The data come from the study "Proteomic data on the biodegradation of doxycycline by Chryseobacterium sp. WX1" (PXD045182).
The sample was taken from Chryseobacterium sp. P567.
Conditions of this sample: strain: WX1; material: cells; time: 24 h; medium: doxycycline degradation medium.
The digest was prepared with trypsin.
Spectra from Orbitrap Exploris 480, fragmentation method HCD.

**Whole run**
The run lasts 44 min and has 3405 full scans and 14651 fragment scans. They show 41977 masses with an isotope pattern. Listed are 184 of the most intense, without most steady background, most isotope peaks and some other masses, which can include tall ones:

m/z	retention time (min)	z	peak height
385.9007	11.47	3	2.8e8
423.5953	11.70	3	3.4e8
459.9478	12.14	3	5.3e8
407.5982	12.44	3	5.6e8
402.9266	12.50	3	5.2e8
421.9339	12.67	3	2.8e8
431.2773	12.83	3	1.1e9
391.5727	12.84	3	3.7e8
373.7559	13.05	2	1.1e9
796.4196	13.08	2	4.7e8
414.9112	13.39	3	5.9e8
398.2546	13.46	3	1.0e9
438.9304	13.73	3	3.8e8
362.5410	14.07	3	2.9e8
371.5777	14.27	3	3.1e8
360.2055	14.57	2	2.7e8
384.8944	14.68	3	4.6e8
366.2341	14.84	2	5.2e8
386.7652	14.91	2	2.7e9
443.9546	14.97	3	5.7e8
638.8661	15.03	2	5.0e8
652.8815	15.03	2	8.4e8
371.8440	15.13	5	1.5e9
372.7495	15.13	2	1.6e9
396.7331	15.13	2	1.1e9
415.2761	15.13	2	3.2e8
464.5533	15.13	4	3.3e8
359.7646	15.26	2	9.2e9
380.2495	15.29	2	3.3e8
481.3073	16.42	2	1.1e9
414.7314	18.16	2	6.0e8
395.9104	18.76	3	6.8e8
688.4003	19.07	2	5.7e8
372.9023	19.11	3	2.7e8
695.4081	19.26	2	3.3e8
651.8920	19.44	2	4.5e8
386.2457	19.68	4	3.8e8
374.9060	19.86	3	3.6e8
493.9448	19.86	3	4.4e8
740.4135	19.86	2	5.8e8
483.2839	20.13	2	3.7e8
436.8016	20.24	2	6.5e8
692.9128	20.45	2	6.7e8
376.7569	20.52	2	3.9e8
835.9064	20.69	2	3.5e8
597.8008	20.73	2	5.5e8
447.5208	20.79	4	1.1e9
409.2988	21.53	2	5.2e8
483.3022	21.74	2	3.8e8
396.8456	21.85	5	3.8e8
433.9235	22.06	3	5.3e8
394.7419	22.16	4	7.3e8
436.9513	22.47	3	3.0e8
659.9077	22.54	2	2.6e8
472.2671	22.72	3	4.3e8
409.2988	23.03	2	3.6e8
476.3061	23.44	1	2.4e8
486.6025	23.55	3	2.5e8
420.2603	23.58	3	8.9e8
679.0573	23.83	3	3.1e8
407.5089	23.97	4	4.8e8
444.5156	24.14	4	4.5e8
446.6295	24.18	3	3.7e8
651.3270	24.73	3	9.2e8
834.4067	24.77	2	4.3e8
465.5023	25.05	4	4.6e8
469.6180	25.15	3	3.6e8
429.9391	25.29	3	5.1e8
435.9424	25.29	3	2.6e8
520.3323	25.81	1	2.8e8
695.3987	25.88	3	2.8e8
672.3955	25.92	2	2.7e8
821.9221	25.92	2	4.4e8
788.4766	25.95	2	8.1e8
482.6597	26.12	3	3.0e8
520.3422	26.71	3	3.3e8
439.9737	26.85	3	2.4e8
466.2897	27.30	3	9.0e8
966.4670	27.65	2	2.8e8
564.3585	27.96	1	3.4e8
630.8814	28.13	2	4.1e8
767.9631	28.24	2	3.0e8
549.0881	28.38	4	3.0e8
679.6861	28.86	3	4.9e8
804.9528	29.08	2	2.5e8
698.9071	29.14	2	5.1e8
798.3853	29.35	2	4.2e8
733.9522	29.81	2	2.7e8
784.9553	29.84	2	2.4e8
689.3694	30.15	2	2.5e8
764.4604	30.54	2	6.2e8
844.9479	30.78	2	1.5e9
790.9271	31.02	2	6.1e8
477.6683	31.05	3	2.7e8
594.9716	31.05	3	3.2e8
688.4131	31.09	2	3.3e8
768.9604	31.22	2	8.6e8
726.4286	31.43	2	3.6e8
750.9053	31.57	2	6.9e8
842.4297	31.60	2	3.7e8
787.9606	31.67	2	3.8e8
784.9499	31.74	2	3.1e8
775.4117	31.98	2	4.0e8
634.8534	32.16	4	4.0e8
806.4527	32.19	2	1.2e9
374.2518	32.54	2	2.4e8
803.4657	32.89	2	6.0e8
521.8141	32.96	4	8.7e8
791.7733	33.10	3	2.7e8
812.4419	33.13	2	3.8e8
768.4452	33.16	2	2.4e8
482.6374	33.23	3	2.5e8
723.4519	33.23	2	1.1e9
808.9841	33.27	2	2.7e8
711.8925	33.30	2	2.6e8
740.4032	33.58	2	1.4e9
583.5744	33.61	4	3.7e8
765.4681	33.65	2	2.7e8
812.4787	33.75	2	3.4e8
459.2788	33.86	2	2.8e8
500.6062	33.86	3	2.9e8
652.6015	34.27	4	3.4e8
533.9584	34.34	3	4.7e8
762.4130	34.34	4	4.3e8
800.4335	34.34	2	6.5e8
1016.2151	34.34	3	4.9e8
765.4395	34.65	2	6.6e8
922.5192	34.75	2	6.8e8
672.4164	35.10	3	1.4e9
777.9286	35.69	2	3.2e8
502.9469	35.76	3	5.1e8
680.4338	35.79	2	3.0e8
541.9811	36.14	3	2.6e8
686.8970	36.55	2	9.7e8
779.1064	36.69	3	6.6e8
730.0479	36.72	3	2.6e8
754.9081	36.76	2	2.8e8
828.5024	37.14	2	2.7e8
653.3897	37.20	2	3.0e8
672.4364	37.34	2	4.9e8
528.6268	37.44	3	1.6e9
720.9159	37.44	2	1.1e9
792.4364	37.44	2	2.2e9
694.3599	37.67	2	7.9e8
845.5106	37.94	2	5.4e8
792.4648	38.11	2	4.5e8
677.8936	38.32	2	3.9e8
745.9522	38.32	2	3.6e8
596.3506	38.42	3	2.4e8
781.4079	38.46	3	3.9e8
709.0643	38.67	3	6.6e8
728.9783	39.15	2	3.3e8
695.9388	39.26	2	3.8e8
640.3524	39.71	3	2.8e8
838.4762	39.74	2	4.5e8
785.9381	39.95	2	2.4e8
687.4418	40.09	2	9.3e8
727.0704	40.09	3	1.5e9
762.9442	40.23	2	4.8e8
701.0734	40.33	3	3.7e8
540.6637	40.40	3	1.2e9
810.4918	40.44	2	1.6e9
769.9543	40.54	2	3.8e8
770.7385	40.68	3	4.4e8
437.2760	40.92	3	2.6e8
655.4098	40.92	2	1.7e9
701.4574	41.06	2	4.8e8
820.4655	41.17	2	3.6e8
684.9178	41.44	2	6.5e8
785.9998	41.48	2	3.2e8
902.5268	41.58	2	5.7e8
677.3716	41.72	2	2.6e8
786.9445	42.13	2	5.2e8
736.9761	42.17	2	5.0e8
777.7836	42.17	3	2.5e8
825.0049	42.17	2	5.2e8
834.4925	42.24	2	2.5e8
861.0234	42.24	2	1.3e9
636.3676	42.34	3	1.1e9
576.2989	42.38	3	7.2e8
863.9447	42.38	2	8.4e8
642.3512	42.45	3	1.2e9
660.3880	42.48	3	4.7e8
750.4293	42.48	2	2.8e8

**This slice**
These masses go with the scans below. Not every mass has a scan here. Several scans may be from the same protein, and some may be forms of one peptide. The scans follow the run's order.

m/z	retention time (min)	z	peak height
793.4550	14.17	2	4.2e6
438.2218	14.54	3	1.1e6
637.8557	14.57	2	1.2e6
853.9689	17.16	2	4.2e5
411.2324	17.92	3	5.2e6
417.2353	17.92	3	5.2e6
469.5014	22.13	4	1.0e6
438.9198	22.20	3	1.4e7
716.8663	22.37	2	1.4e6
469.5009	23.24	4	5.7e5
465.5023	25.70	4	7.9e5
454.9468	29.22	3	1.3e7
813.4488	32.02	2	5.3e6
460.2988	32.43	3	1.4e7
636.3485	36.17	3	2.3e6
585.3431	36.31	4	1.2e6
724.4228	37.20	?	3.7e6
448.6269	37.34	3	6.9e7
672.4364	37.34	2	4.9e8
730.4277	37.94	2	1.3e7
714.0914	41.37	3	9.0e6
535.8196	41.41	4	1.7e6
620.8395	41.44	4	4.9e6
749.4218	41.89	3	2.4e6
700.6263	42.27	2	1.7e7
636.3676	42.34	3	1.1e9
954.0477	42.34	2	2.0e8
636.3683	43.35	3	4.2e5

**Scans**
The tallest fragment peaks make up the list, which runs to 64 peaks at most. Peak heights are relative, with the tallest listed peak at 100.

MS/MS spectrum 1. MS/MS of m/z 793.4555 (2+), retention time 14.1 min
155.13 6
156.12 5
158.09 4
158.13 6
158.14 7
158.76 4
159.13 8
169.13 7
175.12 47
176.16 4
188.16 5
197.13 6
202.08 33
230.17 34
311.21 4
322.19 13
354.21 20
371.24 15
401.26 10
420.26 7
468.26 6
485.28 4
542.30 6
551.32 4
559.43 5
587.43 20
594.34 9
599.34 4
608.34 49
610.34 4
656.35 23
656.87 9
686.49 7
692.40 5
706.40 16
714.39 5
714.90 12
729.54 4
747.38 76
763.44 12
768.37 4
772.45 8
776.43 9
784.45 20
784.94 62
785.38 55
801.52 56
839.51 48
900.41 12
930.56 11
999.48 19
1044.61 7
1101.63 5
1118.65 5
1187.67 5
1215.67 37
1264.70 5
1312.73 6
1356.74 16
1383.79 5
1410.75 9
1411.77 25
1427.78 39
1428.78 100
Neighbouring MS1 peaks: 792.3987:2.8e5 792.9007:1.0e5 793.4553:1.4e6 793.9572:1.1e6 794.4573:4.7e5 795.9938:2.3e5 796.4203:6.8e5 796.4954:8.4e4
Assignments: 175.12 y1 +R | 371.24 y3 +PV | 485.28 y4 +N | 542.30 y5 +G | 656.35 y6 +N | 785.38 y7 +E | 900.41 y8 +D | 999.48 y9 +V | 587.43 b1 +(tmt)-K(tmt) | 686.49 b2 +V | 801.52 b3 +D | 930.56 b4 +E | 1044.61 b5 +N | 1101.63 b6 +G | 551.32 b6^2+ | 1215.67 b7 +N | 608.34 b7^2+ | 1312.73 b8 +P | 656.87 b8^2+ | 706.40 b9^2+ +V | 158.09 y1-17 | 354.21 y3-17 | 468.26 y4-17 | 768.37 y7-17 | 599.34 b7-18^2+ | 559.43 a1 | 1187.67 a7 | 784.45 precursor-18^2+ | 784.94 precursor-17^2+ | 169.13 PV-28 internal | 197.13 PV internal | 230.17 cleaved tag
Candidate peptides:
1. (tmt)-K(tmt)VDENGNPVR, probability 99%

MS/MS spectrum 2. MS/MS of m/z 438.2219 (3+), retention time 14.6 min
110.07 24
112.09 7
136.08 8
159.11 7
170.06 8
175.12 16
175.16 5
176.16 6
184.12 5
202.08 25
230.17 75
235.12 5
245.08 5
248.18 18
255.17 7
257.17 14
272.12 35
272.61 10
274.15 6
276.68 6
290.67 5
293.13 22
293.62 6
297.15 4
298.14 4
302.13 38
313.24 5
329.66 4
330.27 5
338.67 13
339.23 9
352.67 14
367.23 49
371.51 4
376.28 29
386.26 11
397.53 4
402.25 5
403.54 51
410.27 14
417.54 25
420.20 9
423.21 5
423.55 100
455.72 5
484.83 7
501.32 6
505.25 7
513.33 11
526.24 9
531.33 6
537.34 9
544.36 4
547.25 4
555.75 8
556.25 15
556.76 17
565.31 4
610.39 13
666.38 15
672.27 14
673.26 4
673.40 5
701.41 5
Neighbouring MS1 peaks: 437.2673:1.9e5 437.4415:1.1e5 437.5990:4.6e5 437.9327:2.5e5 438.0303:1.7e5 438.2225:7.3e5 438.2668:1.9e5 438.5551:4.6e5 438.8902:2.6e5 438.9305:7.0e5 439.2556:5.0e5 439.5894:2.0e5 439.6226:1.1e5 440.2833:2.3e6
Assignments: none
Candidate peptides: no peptide assigned

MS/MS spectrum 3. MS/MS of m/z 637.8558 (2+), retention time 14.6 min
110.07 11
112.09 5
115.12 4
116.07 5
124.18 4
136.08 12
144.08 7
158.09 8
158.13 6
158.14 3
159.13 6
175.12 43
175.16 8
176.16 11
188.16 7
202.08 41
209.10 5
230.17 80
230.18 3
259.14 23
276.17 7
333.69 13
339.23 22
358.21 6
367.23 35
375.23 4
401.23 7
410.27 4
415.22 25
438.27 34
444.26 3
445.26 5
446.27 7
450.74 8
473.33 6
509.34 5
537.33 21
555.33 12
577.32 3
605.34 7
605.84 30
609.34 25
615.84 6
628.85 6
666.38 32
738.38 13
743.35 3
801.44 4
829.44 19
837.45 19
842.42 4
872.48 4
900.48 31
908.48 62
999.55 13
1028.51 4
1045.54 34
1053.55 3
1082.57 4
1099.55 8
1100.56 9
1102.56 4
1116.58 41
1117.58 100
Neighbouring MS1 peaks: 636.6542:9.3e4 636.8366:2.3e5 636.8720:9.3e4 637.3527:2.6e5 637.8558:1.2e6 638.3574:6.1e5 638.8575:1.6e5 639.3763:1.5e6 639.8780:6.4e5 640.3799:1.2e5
Assignments: 175.12 y1 +R | 276.17 y2 +T | 375.23 y3 +V | 446.27 y4 +A | 609.34 y5 +Y | 738.38 y6 +E | 837.45 y7 +V | 908.48 y8 +A | 367.23 b1 +(tmt)-H | 438.27 b2 +A | 537.33 b3 +V | 666.38 b4 +E | 333.69 b4^2+ | 829.44 b5 +Y | 415.22 b5^2+ | 900.48 b6 +A | 450.74 b6^2+ | 999.55 b7 +V | 158.09 y1-17 | 259.14 y2-17 | 358.21 y3-17 | 339.23 a1 | 410.27 a2 | 509.34 a3 | 801.44 a5 | 872.48 a6 | 628.85 precursor-18^2+ | 110.07 immonium H | 112.09 immonium R-17 | 136.08 immonium Y | 230.17 cleaved tag
Candidate peptides:
1. (tmt)-HAVEYAVTR, probability 99%

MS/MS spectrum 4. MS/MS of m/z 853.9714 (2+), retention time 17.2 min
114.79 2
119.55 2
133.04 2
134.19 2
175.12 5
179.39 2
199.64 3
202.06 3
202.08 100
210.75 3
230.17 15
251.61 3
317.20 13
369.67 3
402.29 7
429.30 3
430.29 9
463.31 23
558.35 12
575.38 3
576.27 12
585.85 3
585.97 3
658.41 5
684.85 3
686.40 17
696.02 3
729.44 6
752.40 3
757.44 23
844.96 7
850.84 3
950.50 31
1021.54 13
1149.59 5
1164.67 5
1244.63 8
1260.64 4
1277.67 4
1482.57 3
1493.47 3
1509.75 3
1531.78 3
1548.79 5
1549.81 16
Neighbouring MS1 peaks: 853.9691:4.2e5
Assignments: 463.31 y2 +SK(tmt) | 752.40 y5 +SSD | 950.50 y7 +PT | 1021.54 y8 +A | 1149.59 y9 +Q | 1277.67 y10 +Q | 317.20 b1 +(tmt)-S | 430.29 b2 +I | 558.35 b3 +Q | 686.40 b4 +Q | 757.44 b5 +A | 1244.63 b10 | 1260.64 y10-17 | 402.29 a2 | 658.41 a4 | 729.44 a5 | 844.96 precursor-18^2+ | 230.17 cleaved tag
Candidate peptides:
1. (tmt)-SIQQAPTSSDSK(tmt), probability 99%

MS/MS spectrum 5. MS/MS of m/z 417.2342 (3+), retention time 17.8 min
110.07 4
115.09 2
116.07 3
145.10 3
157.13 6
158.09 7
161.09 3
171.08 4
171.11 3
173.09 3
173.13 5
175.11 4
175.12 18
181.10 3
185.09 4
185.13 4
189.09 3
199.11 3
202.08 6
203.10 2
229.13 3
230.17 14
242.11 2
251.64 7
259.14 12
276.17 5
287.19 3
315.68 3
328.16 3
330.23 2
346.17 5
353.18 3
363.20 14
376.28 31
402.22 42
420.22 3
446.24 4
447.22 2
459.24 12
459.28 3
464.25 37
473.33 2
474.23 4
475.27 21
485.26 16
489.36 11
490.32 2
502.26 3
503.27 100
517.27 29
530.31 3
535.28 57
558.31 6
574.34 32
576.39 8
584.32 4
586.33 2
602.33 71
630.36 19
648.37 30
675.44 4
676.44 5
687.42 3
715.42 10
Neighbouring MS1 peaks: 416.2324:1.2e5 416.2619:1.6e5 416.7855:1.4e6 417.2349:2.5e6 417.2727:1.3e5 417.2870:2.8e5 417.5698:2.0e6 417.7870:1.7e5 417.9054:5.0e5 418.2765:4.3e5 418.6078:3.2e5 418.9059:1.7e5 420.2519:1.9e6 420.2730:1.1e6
Assignments: 175.12 y1 +R | 276.17 y2 +T | 363.20 y3 +S | 464.25 y4 +T | 535.28 y5 +A | 648.37 y6 +L | 287.19 b1 +(tmt)-G | 402.22 b2 +D | 503.27 b3 +T | 602.33 b4 +V | 715.42 b5 +L | 158.09 y1-17 | 259.14 y2-17 | 346.17 y3-17 | 446.24 y4-18 | 447.22 y4-17 | 517.27 y5-18 | 630.36 y6-18 | 315.68 y6-18^2+ | 485.26 b3-18 | 584.32 b4-18 | 475.27 a3 | 574.34 a4 | 687.42 a5 | 145.10 AT-28 internal | 157.13 LA-28 internal | 161.09 TS-28 internal | 171.08 TS-18 internal | 173.09 AT internal | 185.13 LA internal | 189.09 TS internal | 230.17 cleaved tag
Candidate peptides:
1. (tmt)-GDTVLATSTR, probability 90%

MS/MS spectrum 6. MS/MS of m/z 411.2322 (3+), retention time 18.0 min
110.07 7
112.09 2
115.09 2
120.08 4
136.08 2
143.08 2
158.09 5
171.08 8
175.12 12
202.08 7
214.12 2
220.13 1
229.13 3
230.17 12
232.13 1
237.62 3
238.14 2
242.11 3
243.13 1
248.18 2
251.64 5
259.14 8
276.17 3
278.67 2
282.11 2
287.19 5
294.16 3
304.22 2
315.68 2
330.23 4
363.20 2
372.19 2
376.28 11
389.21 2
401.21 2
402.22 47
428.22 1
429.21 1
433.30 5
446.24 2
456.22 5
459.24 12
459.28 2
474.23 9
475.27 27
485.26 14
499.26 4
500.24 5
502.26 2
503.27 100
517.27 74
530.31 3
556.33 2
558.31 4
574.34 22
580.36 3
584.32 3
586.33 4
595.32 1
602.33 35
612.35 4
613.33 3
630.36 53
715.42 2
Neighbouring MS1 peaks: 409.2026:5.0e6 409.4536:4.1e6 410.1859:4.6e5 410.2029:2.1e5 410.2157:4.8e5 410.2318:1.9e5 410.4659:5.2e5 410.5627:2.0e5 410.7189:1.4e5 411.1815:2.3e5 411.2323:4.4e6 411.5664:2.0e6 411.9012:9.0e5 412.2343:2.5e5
Relative to scan 5, this peptide measures about 18.01 Da lighter. Recurring here: that scan's b1, b2, b3, b4, b5, y1, y2 and y3. Moved by the same mass: that scan's y4 to 446.24, y5 to 517.27, y6 to 630.36.
Assignments: 175.12 y1 +R | 276.17 y2 +T | 363.20 y3 +S | 446.24 y4 +T(-h2o) | 517.27 y5 +A | 259.14 y5^2+ | 630.36 y6 +L | 315.68 y6^2+ | 287.19 b1 +(tmt)-G | 402.22 b2 +D | 503.27 b3 +T | 602.33 b4 +V | 715.42 b5 +L | 158.09 y1-17 | 428.22 y4-18 | 429.21 y4-17 | 499.26 y5-18 | 500.24 y5-17 | 612.35 y6-18 | 613.33 y6-17 | 485.26 b3-18 | 584.32 b4-18 | 475.27 a3 | 574.34 a4 | 143.08 T(-h2o)S-28 internal | 171.08 T(-h2o)S internal | 242.11 AT(-h2o)S internal | 112.09 immonium R-17 | 230.17 cleaved tag
Candidate peptides:
1. (tmt)-GDTVLAT(-h2o)STR, probability 85%
2. none of these, probability 15%

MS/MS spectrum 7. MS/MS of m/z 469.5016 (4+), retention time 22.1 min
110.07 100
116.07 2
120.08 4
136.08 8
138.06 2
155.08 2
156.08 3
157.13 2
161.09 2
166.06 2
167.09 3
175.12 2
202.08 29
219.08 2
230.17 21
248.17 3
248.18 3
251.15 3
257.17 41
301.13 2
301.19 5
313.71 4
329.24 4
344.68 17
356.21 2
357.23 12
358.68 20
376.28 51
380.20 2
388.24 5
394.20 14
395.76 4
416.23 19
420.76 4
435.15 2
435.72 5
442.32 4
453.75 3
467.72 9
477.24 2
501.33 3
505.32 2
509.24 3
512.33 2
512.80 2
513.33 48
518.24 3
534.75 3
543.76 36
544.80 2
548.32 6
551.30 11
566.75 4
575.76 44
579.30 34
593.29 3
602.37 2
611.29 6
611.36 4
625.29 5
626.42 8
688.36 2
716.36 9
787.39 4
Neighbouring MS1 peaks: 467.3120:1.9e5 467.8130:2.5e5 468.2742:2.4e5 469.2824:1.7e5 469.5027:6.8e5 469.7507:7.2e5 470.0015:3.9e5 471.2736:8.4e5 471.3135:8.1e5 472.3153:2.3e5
Assignments: 376.28 y1 +K(tmt) | 513.33 y2 +H | 257.17 y2^2+ | 626.42 y3 +I | 313.71 y3^2+ | 420.76 y5^2+ +DV | 544.80 y7^2+ +M(ox)T | 416.23 b2 +(tmt)-GE | 579.30 b3 +Y | 716.36 b4 +H | 358.68 b4^2+ | 787.39 b5 +A | 394.20 b5^2+ | 467.72 b6^2+ +M(ox) | 518.24 b7^2+ +T | 575.76 b8^2+ +D | 625.29 b9^2+ +V | 512.80 y7-64^2+ | 509.24 b7-18^2+ | 566.75 b8-18^2+ | 388.24 a2 | 551.30 a3 | 688.36 a4 | 219.08 AM(ox) internal | 251.15 IH internal | 301.13 YH internal | 435.15 AM(ox)TD internal | 110.07 immonium H | 136.08 immonium Y | 230.17 cleaved tag
Candidate peptides:
1. (tmt)-GEYHAM(ox)TDVIHK(tmt), probability 99%

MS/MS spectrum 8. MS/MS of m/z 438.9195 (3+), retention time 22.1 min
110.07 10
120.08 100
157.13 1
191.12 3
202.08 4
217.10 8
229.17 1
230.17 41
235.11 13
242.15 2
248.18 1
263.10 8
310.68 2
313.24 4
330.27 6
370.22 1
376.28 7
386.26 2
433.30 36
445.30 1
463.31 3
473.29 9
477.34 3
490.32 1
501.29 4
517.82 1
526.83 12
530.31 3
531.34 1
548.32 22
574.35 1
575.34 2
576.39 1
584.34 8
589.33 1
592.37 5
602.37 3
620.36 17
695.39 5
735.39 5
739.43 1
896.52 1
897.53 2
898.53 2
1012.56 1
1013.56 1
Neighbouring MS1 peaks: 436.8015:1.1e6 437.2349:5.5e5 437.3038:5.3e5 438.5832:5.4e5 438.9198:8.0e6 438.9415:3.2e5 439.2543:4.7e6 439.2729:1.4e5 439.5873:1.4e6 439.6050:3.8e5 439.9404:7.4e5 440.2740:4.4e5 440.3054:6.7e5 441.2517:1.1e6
Assignments: 376.28 y1 +K(tmt) | 433.30 y2 +G | 548.32 y3 +D | 695.39 y4 +F | 526.83 y5^2+ +K(tmt) | 584.34 y6^2+ +D | 263.10 b2 +FD | 620.36 b3 +K(tmt) | 310.68 b3^2+ | 530.31 y3-18 | 517.82 y5-18^2+ | 575.34 y6-18^2+ | 235.11 a2 | 592.37 a3 | 445.30 DK(tmt)-28 internal | 473.29 DK(tmt) internal | 735.39 DK(tmt)FD internal | 120.08 immonium F | 230.17 cleaved tag
Candidate peptides:
1. FDK(tmt)FDGK(tmt), probability 99%

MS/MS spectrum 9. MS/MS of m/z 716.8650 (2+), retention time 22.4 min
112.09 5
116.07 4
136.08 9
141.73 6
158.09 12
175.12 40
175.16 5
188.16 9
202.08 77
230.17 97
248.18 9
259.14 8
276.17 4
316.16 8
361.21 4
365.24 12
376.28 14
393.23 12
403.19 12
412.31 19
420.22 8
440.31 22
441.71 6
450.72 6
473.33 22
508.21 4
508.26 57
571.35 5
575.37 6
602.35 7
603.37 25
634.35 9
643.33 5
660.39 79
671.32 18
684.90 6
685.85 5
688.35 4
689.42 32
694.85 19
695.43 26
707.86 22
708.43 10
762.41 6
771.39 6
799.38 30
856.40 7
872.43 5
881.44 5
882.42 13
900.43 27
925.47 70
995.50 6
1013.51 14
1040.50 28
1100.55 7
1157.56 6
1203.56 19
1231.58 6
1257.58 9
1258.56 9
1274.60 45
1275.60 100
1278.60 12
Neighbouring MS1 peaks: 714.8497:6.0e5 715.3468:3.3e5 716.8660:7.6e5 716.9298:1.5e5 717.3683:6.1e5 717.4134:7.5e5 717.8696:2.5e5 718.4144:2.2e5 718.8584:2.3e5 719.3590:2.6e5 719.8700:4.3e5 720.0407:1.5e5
Assignments: 175.12 y1 +R | 276.17 y2 +T | 420.22 y4 +SG | 634.35 y6 +TI | 762.41 y7 +Q | 925.47 y8 +Y | 1040.50 y9 +D | 393.23 b1 +(tmt)-Y | 508.26 b2 +D | 671.32 b3 +Y | 799.38 b4 +Q | 900.43 b5 +T | 1013.51 b6 +I | 1100.55 b7 +S | 1157.56 b8 +G | 158.09 y1-17 | 259.14 y2-17 | 316.16 y3-17 | 403.19 y4-17 | 882.42 b5-18 | 995.50 b6-18 | 365.24 a1 | 643.33 a3 | 771.39 a4 | 872.43 a5 | 707.86 precursor-18^2+ | 112.09 immonium R-17 | 136.08 immonium Y | 230.17 cleaved tag
Candidate peptides:
1. (tmt)-YDYQTISGTR, probability 99%

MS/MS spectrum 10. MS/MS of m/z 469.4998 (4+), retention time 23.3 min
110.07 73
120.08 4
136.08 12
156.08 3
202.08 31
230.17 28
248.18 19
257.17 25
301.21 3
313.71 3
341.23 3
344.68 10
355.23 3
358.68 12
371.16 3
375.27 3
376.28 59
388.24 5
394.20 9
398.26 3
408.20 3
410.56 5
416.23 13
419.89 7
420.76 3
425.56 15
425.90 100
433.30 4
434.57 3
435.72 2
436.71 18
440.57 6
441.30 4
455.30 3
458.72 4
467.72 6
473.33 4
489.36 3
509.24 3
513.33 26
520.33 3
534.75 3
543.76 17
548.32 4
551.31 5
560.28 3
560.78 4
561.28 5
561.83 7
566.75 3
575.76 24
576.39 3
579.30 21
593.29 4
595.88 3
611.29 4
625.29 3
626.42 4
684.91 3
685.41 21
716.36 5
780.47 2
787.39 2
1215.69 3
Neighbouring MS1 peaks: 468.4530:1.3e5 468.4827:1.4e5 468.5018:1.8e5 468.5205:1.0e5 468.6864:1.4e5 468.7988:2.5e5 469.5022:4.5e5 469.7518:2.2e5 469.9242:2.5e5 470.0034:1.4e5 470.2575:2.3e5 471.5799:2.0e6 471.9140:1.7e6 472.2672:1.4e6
The same precursor as scan 7. Shared peaks include that scan's b8^2+, b9^2+, y1, y2, y2^2+, y3, y3^2+ and y5^2+.
Assignments: 376.28 y1 +K(tmt) | 513.33 y2 +H | 257.17 y2^2+ | 626.42 y3 +I | 313.71 y3^2+ | 420.76 y5^2+ +DV | 416.23 b2 +(tmt)-GE | 579.30 b3 +Y | 716.36 b4 +H | 358.68 b4^2+ | 787.39 b5 +A | 394.20 b5^2+ | 467.72 b6^2+ +M(ox) | 575.76 b8^2+ +TD | 625.29 b9^2+ +V | 561.28 b3-18 | 509.24 b7-18^2+ | 566.75 b8-18^2+ | 388.24 a2 | 551.31 a3 | 110.07 immonium H | 136.08 immonium Y | 230.17 cleaved tag
Candidate peptides:
1. (tmt)-GEYHAM(ox)TDVIHK(tmt), probability 98%

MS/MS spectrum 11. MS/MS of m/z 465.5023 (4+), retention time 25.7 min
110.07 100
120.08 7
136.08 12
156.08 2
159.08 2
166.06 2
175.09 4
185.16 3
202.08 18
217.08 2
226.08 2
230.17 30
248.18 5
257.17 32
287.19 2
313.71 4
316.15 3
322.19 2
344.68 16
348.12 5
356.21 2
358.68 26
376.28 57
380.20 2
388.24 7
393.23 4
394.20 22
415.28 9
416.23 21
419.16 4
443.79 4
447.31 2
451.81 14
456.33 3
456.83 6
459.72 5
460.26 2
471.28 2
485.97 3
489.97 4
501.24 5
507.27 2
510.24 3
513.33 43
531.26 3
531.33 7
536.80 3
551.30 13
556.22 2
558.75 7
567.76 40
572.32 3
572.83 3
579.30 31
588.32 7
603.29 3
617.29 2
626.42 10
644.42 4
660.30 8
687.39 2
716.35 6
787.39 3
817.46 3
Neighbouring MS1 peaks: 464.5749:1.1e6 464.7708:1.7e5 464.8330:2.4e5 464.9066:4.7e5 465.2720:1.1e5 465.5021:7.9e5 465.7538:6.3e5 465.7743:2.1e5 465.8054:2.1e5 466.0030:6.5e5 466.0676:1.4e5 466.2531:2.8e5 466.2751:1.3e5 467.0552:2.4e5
Compared with scan 10, this peptide measures about 15.99 Da lighter. The peaks in common include scan 10's b4^2+, b5, b5^2+, y1, y2, y2^2+, y3 and y3^2+. Shifted by that mass, divided by the ion's charge: scan 10's b6^2+ to 459.72, b8^2+ to 567.76, b9^2+ to 617.29.
Assignments: 376.28 y1 +K(tmt) | 513.33 y2 +H | 257.17 y2^2+ | 626.42 y3 +I | 313.71 y3^2+ | 471.28 y6^2+ +TDV | 536.80 y7^2+ +M | 572.32 y8^2+ +A | 287.19 b1 +(tmt)-G | 416.23 b2 +E | 579.30 b3 +Y | 716.35 b4 +H | 358.68 b4^2+ | 787.39 b5 +A | 394.20 b5^2+ | 459.72 b6^2+ +M | 510.24 b7^2+ +T | 567.76 b8^2+ +D | 617.29 b9^2+ +V | 501.24 b7-18^2+ | 558.75 b8-18^2+ | 388.24 a2 | 551.30 a3 | 217.08 TD internal | 316.15 TDV internal | 348.12 MTD internal | 419.16 AMTD internal | 110.07 immonium H | 136.08 immonium Y | 230.17 cleaved tag | 572.83 y8^2+ 13C
Candidate peptides:
1. (tmt)-GEYHAMTDVIHK(tmt), probability 99%

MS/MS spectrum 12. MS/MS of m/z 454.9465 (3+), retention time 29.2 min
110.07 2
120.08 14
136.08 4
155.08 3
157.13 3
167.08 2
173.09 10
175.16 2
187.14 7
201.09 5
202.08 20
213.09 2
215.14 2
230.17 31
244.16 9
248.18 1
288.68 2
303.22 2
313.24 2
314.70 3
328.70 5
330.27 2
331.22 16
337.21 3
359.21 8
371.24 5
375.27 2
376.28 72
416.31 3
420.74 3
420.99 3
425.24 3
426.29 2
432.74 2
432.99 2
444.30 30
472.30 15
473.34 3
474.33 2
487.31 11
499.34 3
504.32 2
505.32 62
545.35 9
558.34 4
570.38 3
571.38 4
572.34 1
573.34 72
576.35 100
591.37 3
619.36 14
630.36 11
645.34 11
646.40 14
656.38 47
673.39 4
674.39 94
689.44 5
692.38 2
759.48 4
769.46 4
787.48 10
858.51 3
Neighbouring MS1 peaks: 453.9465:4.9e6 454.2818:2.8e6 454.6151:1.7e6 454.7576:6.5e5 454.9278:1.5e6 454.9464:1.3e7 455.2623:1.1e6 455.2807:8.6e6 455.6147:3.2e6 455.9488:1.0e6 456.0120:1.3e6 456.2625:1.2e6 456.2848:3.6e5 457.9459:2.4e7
Assignments: 376.28 y1 +K(tmt) | 505.32 y2 +E | 576.35 y3 +A | 288.68 y3^2+ | 689.44 y4 +I | 331.22 b1 +(tmt)-T | 444.30 b2 +L | 573.34 b3 +E | 674.39 b4 +T | 787.48 b5 +I | 858.51 b6 +A | 487.31 y2-18 | 244.16 y2-18^2+ | 558.34 y3-18 | 426.29 b2-18 | 656.38 b4-18 | 769.46 b5-18 | 303.22 a1 | 416.31 a2 | 545.35 a3 | 646.40 a4 | 759.48 a5 | 173.09 AE-28 internal | 187.14 TI-28 internal | 201.09 AE internal | 215.14 TI internal | 230.17 cleaved tag
Candidate peptides:
1. (tmt)-TLETIAEK(tmt), probability 99%

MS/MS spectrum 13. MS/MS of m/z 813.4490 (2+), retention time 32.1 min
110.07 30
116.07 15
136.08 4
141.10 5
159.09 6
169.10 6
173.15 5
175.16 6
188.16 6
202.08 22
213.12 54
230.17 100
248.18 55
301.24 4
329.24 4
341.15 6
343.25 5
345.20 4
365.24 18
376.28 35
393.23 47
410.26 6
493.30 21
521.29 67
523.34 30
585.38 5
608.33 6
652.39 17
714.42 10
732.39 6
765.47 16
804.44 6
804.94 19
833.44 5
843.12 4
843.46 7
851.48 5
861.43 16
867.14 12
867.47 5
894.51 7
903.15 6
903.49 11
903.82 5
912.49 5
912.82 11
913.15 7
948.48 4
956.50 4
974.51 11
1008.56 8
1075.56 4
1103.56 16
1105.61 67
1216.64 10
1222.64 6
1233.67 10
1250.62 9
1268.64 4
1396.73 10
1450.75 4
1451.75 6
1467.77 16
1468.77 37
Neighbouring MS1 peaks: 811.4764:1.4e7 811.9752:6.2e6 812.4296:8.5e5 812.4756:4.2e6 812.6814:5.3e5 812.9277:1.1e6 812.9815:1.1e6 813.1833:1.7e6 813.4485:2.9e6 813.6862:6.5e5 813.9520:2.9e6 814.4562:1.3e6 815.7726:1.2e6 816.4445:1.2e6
Assignments: 376.28 y1 +K(tmt) | 523.34 y2 +F | 652.39 y3 +E | 765.47 y4 +L | 894.51 y5 +E | 1008.56 y6 +N | 1105.61 y7 +P | 1233.67 y8 +Q | 393.23 b1 +(tmt)-Y | 521.29 b2 +Q | 732.39 b4 +PN | 861.43 b5 +E | 974.51 b6 +L | 1103.56 b7 +E | 1250.62 b8 +F | 1216.64 y8-17 | 608.33 y8-18^2+ | 956.50 b6-18 | 365.24 a1 | 493.30 a2 | 833.44 a5 | 1075.56 a7 | 1222.64 a8 | 804.44 precursor-18^2+ | 804.94 precursor-17^2+ | 341.15 PNE internal | 136.08 immonium Y | 230.17 cleaved tag
Candidate peptides:
1. (tmt)-YQPNELEFK(tmt), probability 99%

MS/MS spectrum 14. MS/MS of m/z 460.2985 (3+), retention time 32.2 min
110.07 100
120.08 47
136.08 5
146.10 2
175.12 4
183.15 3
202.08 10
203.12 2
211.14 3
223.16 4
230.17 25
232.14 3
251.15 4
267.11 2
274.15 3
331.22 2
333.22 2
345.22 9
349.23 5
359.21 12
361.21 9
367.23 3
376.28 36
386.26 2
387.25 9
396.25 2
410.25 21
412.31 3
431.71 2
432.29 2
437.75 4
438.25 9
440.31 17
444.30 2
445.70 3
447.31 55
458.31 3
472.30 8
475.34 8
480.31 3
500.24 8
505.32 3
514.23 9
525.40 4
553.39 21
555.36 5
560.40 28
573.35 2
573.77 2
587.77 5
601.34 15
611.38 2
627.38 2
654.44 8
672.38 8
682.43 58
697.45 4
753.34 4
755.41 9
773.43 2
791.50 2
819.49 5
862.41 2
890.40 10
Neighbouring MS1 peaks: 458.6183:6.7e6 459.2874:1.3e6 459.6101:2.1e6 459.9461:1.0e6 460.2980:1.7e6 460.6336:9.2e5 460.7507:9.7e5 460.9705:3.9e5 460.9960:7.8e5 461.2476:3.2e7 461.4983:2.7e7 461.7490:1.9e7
Assignments: 376.28 y1 +K(tmt) | 447.31 y2 +A | 560.40 y3 +L | 697.45 y4 +H | 349.23 y4^2+ | 440.31 b2 +(tmt)-PL | 553.39 b3 +L | 682.43 b4 +E | 819.49 b5 +H | 410.25 b5^2+ | 412.31 a2 | 525.40 a3 | 654.44 a4 | 791.50 a5 | 223.16 HL-28 internal | 251.15 HL internal | 267.11 EH internal | 110.07 immonium H | 230.17 cleaved tag
Candidate peptides:
1. (tmt)-PLLEHLAK(tmt), probability 99%

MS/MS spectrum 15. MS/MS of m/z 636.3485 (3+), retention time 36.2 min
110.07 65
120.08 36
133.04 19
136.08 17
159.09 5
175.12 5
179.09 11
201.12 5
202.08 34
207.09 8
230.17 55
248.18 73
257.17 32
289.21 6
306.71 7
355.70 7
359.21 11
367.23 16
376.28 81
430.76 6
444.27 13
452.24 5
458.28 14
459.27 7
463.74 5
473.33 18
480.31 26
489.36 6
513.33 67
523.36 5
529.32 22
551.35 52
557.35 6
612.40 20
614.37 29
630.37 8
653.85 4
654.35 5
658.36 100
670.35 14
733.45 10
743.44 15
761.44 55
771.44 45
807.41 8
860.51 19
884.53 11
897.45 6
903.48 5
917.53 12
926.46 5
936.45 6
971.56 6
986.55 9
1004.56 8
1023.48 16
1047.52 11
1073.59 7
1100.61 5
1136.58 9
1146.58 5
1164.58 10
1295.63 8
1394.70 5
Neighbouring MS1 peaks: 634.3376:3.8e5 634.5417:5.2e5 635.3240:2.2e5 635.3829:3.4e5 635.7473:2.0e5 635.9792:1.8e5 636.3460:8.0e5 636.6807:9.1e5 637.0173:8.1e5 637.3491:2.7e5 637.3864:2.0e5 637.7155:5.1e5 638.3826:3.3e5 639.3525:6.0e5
Assignments: 376.28 y1 +K(tmt) | 513.33 y2 +H | 257.17 y2^2+ | 612.40 y3 +V | 306.71 y3^2+ | 743.44 y4 +M | 903.48 y5 +C(cam) | 452.24 y5^2+ | 1047.52 y7 +GS | 444.27 b2 +(tmt)-VD | 557.35 b3 +L | 614.37 b4 +G | 761.44 b5 +F | 860.51 b6 +V | 917.53 b7 +G | 1004.56 b8 +S | 1295.63 b10 +C(cam)M | 1394.70 b11 +V | 986.55 b8-18 | 733.45 a5 | 110.07 immonium H | 120.08 immonium F | 133.04 immonium C(cam) | 230.17 cleaved tag
Candidate peptides:
1. (tmt)-VDLGFVGSC(cam)MVHK(tmt), probability 99%

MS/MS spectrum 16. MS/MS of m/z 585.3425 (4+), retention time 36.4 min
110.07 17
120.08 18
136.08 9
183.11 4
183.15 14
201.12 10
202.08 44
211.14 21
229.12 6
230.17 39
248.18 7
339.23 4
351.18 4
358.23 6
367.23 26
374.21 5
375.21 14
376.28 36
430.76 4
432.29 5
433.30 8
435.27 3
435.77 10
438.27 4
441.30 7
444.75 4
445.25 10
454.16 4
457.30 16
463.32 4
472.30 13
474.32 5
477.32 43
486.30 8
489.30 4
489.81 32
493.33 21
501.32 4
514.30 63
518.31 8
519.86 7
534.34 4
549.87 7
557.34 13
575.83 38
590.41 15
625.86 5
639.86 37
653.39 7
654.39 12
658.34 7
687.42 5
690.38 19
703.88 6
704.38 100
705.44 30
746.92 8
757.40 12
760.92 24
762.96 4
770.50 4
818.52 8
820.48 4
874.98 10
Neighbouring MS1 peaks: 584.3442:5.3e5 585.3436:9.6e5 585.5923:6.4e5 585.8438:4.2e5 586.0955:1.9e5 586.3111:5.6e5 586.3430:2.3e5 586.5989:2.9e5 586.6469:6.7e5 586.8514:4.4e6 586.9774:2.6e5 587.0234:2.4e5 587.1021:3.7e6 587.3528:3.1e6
Assignments: 376.28 y1 +K(tmt) | 477.32 y2 +T | 590.41 y3 +L | 705.44 y4 +D | 818.52 y5 +I | 432.29 b3^2+ +(tmt)-K(tmt)LY | 489.81 b4^2+ +N(deam) | 518.31 b5^2+ +G | 575.83 b6^2+ +D | 639.86 b7^2+ +Q | 704.38 b8^2+ +E | 760.92 b9^2+ +L | 874.98 b11^2+ +ID | 687.42 y4-18 | 457.30 y6-18^2+ | 201.12 ID-28 internal | 229.12 ID internal | 136.08 immonium Y | 230.17 cleaved tag
Candidate peptides:
1. (tmt)-K(tmt)LYN(deam)GDQELIDLTK(tmt), probability 98%

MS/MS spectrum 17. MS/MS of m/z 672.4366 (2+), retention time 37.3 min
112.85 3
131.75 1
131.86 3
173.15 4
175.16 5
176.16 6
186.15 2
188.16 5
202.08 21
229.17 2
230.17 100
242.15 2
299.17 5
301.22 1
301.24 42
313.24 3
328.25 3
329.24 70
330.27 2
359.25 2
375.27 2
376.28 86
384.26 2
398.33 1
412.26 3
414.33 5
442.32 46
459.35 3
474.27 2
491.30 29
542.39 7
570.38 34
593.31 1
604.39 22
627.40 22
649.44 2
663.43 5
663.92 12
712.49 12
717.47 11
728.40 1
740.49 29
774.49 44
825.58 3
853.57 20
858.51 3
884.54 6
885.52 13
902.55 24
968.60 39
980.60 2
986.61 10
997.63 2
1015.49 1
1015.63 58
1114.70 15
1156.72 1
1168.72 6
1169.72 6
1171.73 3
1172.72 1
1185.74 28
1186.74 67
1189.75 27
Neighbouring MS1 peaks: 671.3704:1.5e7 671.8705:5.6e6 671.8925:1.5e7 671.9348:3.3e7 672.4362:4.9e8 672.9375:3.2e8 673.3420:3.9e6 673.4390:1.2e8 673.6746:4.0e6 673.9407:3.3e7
Assignments: 376.28 y1 +K(tmt) | 491.30 y2 +D | 604.39 y3 +I | 717.47 y4 +L | 774.49 y5 +G | 902.55 y6 +Q | 1015.63 y7 +L | 329.24 b1 +(tmt)-V | 442.32 b2 +L | 570.38 b3 +Q | 627.40 b4 +G | 740.49 b5 +L | 853.57 b6 +I | 968.60 b7 +D | 359.25 y1-17 | 474.27 y2-17 | 884.54 y6-18 | 885.52 y6-17 | 997.63 y7-18 | 301.24 a1 | 414.33 a2 | 542.39 a3 | 712.49 a5 | 825.58 a6 | 663.43 precursor-18^2+ | 663.92 precursor-17^2+ | 242.15 LQ internal | 299.17 LQG internal | 412.26 LQGL internal | 230.17 cleaved tag
Candidate peptides:
1. (tmt)-VLQGLIDK(tmt), probability 99%

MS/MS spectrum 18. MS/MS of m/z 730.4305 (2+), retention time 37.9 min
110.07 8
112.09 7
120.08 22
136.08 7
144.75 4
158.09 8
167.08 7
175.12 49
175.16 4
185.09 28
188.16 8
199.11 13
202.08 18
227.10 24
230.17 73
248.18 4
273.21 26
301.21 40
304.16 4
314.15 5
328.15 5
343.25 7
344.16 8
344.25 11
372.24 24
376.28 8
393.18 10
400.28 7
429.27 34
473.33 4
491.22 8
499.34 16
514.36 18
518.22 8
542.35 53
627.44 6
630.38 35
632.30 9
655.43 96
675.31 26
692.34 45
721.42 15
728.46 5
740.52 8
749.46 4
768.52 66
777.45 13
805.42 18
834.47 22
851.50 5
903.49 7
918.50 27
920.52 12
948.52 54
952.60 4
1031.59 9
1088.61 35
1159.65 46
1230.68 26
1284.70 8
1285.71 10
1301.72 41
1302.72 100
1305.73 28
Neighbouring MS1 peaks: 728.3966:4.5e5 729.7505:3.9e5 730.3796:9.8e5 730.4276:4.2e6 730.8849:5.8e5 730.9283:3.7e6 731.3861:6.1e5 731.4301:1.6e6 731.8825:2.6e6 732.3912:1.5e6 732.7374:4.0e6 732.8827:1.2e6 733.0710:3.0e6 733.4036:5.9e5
Assignments: 175.12 y1 +R | 304.16 y2 +E | 692.34 y6 | 805.42 y7 +I | 918.50 y8 +L | 1031.59 y9 +I | 1088.61 y10 +G | 1159.65 y11 +A | 301.21 b1 +(tmt)-A | 372.24 b2 +A | 429.27 b3 +G | 542.35 b4 +I | 655.43 b5 +L | 768.52 b6 +I | 952.60 b8 +PS | 158.09 y1-17 | 344.16 y3-17 | 491.22 y4-17 | 675.31 y6-17 | 273.21 a1 | 344.25 a2 | 514.36 a4 | 627.44 a5 | 740.52 a6 | 721.42 precursor-18^2+ | 167.08 PS-18 internal | 185.09 PS internal | 518.22 PSFGE internal | 112.09 immonium R-17 | 120.08 immonium F | 230.17 cleaved tag
Candidate peptides:
1. (tmt)-AAGILIPSFGER, probability 99%

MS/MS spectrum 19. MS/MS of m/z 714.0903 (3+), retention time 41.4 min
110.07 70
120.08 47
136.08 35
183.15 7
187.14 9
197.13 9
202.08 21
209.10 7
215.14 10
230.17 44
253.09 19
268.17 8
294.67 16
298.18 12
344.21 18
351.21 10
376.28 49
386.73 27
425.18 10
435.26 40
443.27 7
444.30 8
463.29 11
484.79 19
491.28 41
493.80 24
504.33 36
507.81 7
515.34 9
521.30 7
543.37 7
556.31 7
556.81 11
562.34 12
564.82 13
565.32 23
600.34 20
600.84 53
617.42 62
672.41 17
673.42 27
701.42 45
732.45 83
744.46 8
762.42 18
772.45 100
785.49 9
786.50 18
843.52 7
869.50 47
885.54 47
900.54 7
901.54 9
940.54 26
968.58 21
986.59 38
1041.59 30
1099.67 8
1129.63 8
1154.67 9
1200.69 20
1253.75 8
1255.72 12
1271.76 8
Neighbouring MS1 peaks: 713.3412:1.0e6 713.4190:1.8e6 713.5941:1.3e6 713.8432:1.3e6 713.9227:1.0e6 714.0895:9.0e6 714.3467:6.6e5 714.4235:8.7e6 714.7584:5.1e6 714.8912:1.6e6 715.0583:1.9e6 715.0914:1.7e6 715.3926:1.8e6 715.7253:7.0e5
Assignments: 376.28 y1 +K(tmt) | 504.33 y2 +Q | 617.42 y3 +L | 732.45 y4 +D | 869.50 y5 +H | 435.26 y5^2+ | 940.54 y6 +A | 1041.59 y7 +T | 521.30 y7^2+ | 1154.67 y8 +I | 1255.72 y9 +T | 344.21 b1 +(tmt)-N | 491.28 b2 +F | 701.42 b4 +PL | 772.45 b5 +A | 885.54 b6 +I | 986.59 b7 +T | 1099.67 b8 +I | 1271.76 b10 +TA | 762.42 b12^2+ +HD | 968.58 b7-18 | 1253.75 b10-18 | 463.29 a2 | 744.46 a5 | 187.14 IT-28 internal | 197.13 IT-18 internal | 209.10 AH internal | 215.14 IT internal | 253.09 HD internal | 425.18 TAHD internal | 110.07 immonium H | 120.08 immonium F | 230.17 cleaved tag
Candidate peptides:
1. (tmt)-NFPLAITITAHDLQK(tmt), probability 99%

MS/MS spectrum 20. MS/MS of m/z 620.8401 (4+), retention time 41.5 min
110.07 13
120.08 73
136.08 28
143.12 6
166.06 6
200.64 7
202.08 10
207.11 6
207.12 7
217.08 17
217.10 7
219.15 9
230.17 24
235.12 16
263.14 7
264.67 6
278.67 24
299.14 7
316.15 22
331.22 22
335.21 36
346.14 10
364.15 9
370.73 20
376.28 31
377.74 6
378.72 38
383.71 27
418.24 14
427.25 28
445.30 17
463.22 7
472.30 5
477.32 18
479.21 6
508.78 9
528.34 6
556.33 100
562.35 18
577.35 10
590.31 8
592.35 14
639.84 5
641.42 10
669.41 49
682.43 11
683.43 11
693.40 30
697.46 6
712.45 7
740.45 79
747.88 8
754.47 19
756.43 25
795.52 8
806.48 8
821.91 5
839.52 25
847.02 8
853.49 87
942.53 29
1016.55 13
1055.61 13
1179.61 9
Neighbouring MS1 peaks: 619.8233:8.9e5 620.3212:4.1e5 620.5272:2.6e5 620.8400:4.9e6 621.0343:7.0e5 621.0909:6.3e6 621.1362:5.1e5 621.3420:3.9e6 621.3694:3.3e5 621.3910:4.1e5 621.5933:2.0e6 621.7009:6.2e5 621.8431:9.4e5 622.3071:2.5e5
Assignments: 376.28 y1 +K(tmt) | 562.35 y2 +W | 756.43 y4 +HG | 378.72 y4^2+ | 853.49 y5 +P | 427.25 y5^2+ | 1016.55 y6 +Y | 508.78 y6^2+ | 1179.61 y7 +Y | 590.31 y7^2+ | 639.84 y8^2+ +V | 747.88 y10^2+ +SE | 331.22 b1 +(tmt)-T | 556.33 b3 +PQ | 669.41 b4 +L | 740.45 b5 +A | 839.52 b6 +V | 1055.61 b8-18 | 528.34 a3 | 641.42 a4 | 712.45 a5 | 207.12 PH-28 internal | 217.08 SE internal | 235.12 PH internal | 263.14 VY internal | 316.15 SEV internal | 346.14 FSE-18 internal | 364.15 FSE internal | 463.22 VFSE internal | 479.21 SEVY internal | 110.07 immonium H | 120.08 immonium F | 136.08 immonium Y | 230.17 cleaved tag
Candidate peptides:
1. (tmt)-TPQLAVFSEVYYPHGWK(tmt), probability 99%

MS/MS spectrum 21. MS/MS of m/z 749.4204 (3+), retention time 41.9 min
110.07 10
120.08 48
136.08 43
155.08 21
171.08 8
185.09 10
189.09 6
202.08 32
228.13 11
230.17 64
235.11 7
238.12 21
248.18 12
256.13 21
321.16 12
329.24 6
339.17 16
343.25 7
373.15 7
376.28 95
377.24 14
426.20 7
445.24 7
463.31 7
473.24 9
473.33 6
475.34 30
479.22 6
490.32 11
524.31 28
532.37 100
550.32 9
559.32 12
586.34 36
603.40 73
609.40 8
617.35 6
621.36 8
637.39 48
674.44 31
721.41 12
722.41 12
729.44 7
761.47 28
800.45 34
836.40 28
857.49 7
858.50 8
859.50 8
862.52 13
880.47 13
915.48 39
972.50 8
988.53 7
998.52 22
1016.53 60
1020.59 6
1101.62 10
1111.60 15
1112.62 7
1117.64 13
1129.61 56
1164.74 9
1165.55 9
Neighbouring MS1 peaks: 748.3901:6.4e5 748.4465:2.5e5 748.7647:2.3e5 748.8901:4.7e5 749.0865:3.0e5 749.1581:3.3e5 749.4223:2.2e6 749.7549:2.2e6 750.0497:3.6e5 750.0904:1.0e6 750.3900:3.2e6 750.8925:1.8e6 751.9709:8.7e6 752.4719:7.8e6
Assignments: 376.28 y1 +K(tmt) | 475.34 y2 +V | 532.37 y3 +G | 603.40 y4 +A | 674.44 y5 +A | 761.47 y6 +S | 862.52 y7 +T | 1020.59 y9 +GT | 1117.64 y10 +P | 559.32 y10^2+ | 377.24 b1 +(tmt)-F | 524.31 b2 +F | 637.39 b3 +I | 800.45 b4 +Y | 915.48 b5 +N(deam) | 1016.53 b6 +T | 1129.61 b7 +L | 550.32 y10-18^2+ | 998.52 b6-18 | 1111.60 b7-18 | 609.40 a3 | 988.53 a6 | 1101.62 a7 | 155.08 PG internal | 171.08 TS-18 internal | 189.09 TS internal | 228.13 AGV internal | 238.12 PGT-18 internal | 256.13 PGT internal | 120.08 immonium F | 136.08 immonium Y | 230.17 cleaved tag
Candidate peptides:
1. (tmt)-FFIYN(deam)TLPGTTSAAGVK(tmt), probability 99%

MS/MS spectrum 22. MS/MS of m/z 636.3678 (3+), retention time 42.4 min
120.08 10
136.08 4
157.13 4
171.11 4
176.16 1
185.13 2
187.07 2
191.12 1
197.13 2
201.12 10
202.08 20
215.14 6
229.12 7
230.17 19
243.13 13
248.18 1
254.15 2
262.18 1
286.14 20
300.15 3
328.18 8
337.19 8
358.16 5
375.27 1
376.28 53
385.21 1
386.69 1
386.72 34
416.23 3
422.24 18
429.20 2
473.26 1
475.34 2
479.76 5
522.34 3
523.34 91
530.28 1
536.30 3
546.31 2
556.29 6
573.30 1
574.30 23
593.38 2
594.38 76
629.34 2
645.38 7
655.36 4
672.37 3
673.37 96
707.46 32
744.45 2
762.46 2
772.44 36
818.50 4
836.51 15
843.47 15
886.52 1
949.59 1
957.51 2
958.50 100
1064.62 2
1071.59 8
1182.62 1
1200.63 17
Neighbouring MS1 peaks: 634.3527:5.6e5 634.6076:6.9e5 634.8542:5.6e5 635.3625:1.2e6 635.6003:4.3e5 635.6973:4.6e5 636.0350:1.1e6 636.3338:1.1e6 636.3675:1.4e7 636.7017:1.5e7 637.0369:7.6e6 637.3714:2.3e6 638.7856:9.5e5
Assignments: 376.28 y1 +K(tmt) | 523.34 y2 +F | 262.18 y2^2+ | 594.38 y3 +A | 707.46 y4 +L | 836.51 y5 +E | 949.59 y6 +L | 1064.62 y7 +D | 416.23 b2 +(tmt)-GE | 473.26 b3 +G | 574.30 b4 +T | 673.37 b5 +V | 772.44 b6 +V | 843.47 b7 +A | 958.50 b8 +D | 1071.59 b9 +L | 1200.63 b10 +E | 818.50 y5-18 | 556.29 b4-18 | 655.36 b5-18 | 1182.62 b10-18 | 546.31 a4 | 645.38 a5 | 744.45 a6 | 157.13 LA-28 internal | 171.11 VA internal | 185.13 LA internal | 187.07 EG internal | 201.12 TV internal | 215.14 LE-28 internal | 229.12 DL internal | 243.13 LE internal | 286.14 VAD internal | 300.15 ADL internal | 358.16 DLE internal | 385.21 VVAD internal | 429.20 ADLE internal | 120.08 immonium F | 230.17 cleaved tag
Candidate peptides:
1. (tmt)-GEGTVVADLELAFK(tmt), probability 99%

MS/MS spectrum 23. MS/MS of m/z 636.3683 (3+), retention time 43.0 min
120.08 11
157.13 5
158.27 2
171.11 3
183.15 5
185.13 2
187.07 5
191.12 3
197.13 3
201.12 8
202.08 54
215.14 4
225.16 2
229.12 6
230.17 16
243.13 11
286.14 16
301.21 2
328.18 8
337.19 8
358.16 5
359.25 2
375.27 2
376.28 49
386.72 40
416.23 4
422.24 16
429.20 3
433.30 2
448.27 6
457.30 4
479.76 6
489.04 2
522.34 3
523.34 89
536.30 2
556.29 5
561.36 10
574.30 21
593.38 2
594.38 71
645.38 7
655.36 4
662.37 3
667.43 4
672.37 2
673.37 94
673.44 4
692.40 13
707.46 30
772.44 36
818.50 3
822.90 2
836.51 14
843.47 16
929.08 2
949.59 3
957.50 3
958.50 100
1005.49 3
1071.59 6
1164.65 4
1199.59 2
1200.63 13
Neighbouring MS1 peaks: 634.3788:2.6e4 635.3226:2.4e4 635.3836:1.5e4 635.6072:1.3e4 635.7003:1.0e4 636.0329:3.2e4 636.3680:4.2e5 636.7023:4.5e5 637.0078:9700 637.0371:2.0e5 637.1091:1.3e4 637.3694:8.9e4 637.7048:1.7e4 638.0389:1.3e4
The same precursor as scan 22. The peaks in common include that scan's b9, b10, y1, y2, y3, y4, y5 and y6.
Assignments: 376.28 y1 +K(tmt) | 523.34 y2 +F | 594.38 y3 +A | 707.46 y4 +L | 836.51 y5 +E | 949.59 y6 +L | 416.23 b2 +(tmt)-GE | 574.30 b4 +GT | 673.37 b5 +V | 772.44 b6 +V | 843.47 b7 +A | 958.50 b8 +D | 1071.59 b9 +L | 1200.63 b10 +E | 359.25 y1-17 | 818.50 y5-18 | 556.29 b4-18 | 655.36 b5-18 | 645.38 a5 | 157.13 LA-28 internal | 171.11 VA internal | 185.13 LA internal | 187.07 EG internal | 201.12 TV internal | 215.14 LE-28 internal | 229.12 DL internal | 243.13 LE internal | 286.14 VAD internal | 358.16 DLE internal | 429.20 ADLE internal | 120.08 immonium F | 230.17 cleaved tag
Candidate peptides:
1. (tmt)-GEGTVVADLELAFK(tmt), probability 99%

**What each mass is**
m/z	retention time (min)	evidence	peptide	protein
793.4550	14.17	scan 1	(tmt)-K(tmt)VDENGNPVR	Bifunctional aconitate hydratase 2/2-methylisocitrate dehydratase (A0A411DP37)
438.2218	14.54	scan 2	not assigned	-
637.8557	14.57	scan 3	(tmt)-HAVEYAVTR	rpsF
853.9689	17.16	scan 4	(tmt)-SIQQAPTSSDSK(tmt)	TonB-dependent receptor (A0A411DR24)
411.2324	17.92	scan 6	(tmt)-GDTVLAT(-h2o)STR	Bifunctional aconitate hydratase 2/2-methylisocitrate dehydratase (A0A411DP37)
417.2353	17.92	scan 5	(tmt)-GDTVLATSTR	Bifunctional aconitate hydratase 2/2-methylisocitrate dehydratase (A0A411DP37)
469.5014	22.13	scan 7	(tmt)-GEYHAM(ox)TDVIHK(tmt)	Bifunctional aconitate hydratase 2/2-methylisocitrate dehydratase (A0A411DP37)
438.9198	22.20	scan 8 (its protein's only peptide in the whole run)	FDK(tmt)FDGK(tmt)	Polyisoprenoid-binding protein (A0A411DKB9) (rests on one peptide)
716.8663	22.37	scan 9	(tmt)-YDYQTISGTR	TonB-dependent receptor (A0A411DR24)
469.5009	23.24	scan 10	(tmt)-GEYHAM(ox)TDVIHK(tmt)	Bifunctional aconitate hydratase 2/2-methylisocitrate dehydratase (A0A411DP37)
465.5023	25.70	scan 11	(tmt)-GEYHAMTDVIHK(tmt)	Bifunctional aconitate hydratase 2/2-methylisocitrate dehydratase (A0A411DP37)
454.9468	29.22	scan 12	(tmt)-TLETIAEK(tmt)	YfhO family protein (A0A411DJ04)
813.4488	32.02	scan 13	(tmt)-YQPNELEFK(tmt)	YfhO family protein (A0A411DJ04)
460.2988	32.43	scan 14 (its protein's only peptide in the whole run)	(tmt)-PLLEHLAK(tmt)	lpxK (rests on one peptide)
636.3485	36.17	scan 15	(tmt)-VDLGFVGSC(cam)MVHK(tmt)	Bifunctional aconitate hydratase 2/2-methylisocitrate dehydratase (A0A411DP37)
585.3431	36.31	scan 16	(tmt)-K(tmt)LYN(deam)GDQELIDLTK(tmt)	a variant or close relative of Bifunctional aconitate hydratase 2/2-methylisocitrate dehydratase (A0A411DP37)
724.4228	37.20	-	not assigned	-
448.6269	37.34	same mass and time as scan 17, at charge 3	(tmt)-VLQGLIDK(tmt)	Bifunctional aconitate hydratase 2/2-methylisocitrate dehydratase (A0A411DP37)
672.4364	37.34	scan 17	(tmt)-VLQGLIDK(tmt)	Bifunctional aconitate hydratase 2/2-methylisocitrate dehydratase (A0A411DP37)
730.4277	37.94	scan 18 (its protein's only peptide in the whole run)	(tmt)-AAGILIPSFGER	LPS-assembly protein LptD (A0A411DNL7) (rests on one peptide)
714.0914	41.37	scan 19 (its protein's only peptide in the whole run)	(tmt)-NFPLAITITAHDLQK(tmt)	porQ (rests on one peptide)
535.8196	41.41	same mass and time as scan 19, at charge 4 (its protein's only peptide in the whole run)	(tmt)-NFPLAITITAHDLQK(tmt)	porQ (rests on one peptide)
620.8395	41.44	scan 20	(tmt)-TPQLAVFSEVYYPHGWK(tmt)	YfhO family protein (A0A411DJ04)
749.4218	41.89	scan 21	(tmt)-FFIYN(deam)TLPGTTSAAGVK(tmt)	Bifunctional aconitate hydratase 2/2-methylisocitrate dehydratase (A0A411DP37)
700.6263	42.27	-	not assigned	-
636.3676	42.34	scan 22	(tmt)-GEGTVVADLELAFK(tmt)	rpsF
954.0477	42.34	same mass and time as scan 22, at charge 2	(tmt)-GEGTVVADLELAFK(tmt)	rpsF
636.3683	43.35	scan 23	(tmt)-GEGTVVADLELAFK(tmt)	rpsF

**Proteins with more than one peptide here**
- Scans 1, 5, 6, 7, 10, 11, 15, 16, 17 and 21: 7 peptides of Bifunctional aconitate hydratase 2/2-methylisocitrate dehydratase (EU348_13130, A0A411DP37, Chryseobacterium indologenes) or of its close relatives.
- Scans 3, 22 and 23: 2 peptides of Small ribosomal subunit protein bS6 (rpsF, A0A411DL44, Chryseobacterium indologenes). These scans cover residues 67-80 and 96-104 of its 113 residues.
- Scans 4 and 9: 2 peptides of TonB-dependent receptor (EU348_17185, A0A411DR24, Chryseobacterium indologenes). These scans cover residues 339-350 and 503-512 of its 977 residues.
- Scans 12, 13 and 20: 3 peptides of YfhO family protein (EU348_03905, A0A411DJ04, Chryseobacterium indologenes). These scans cover residues 591-598, 740-748 and 753-769 of its 846 residues.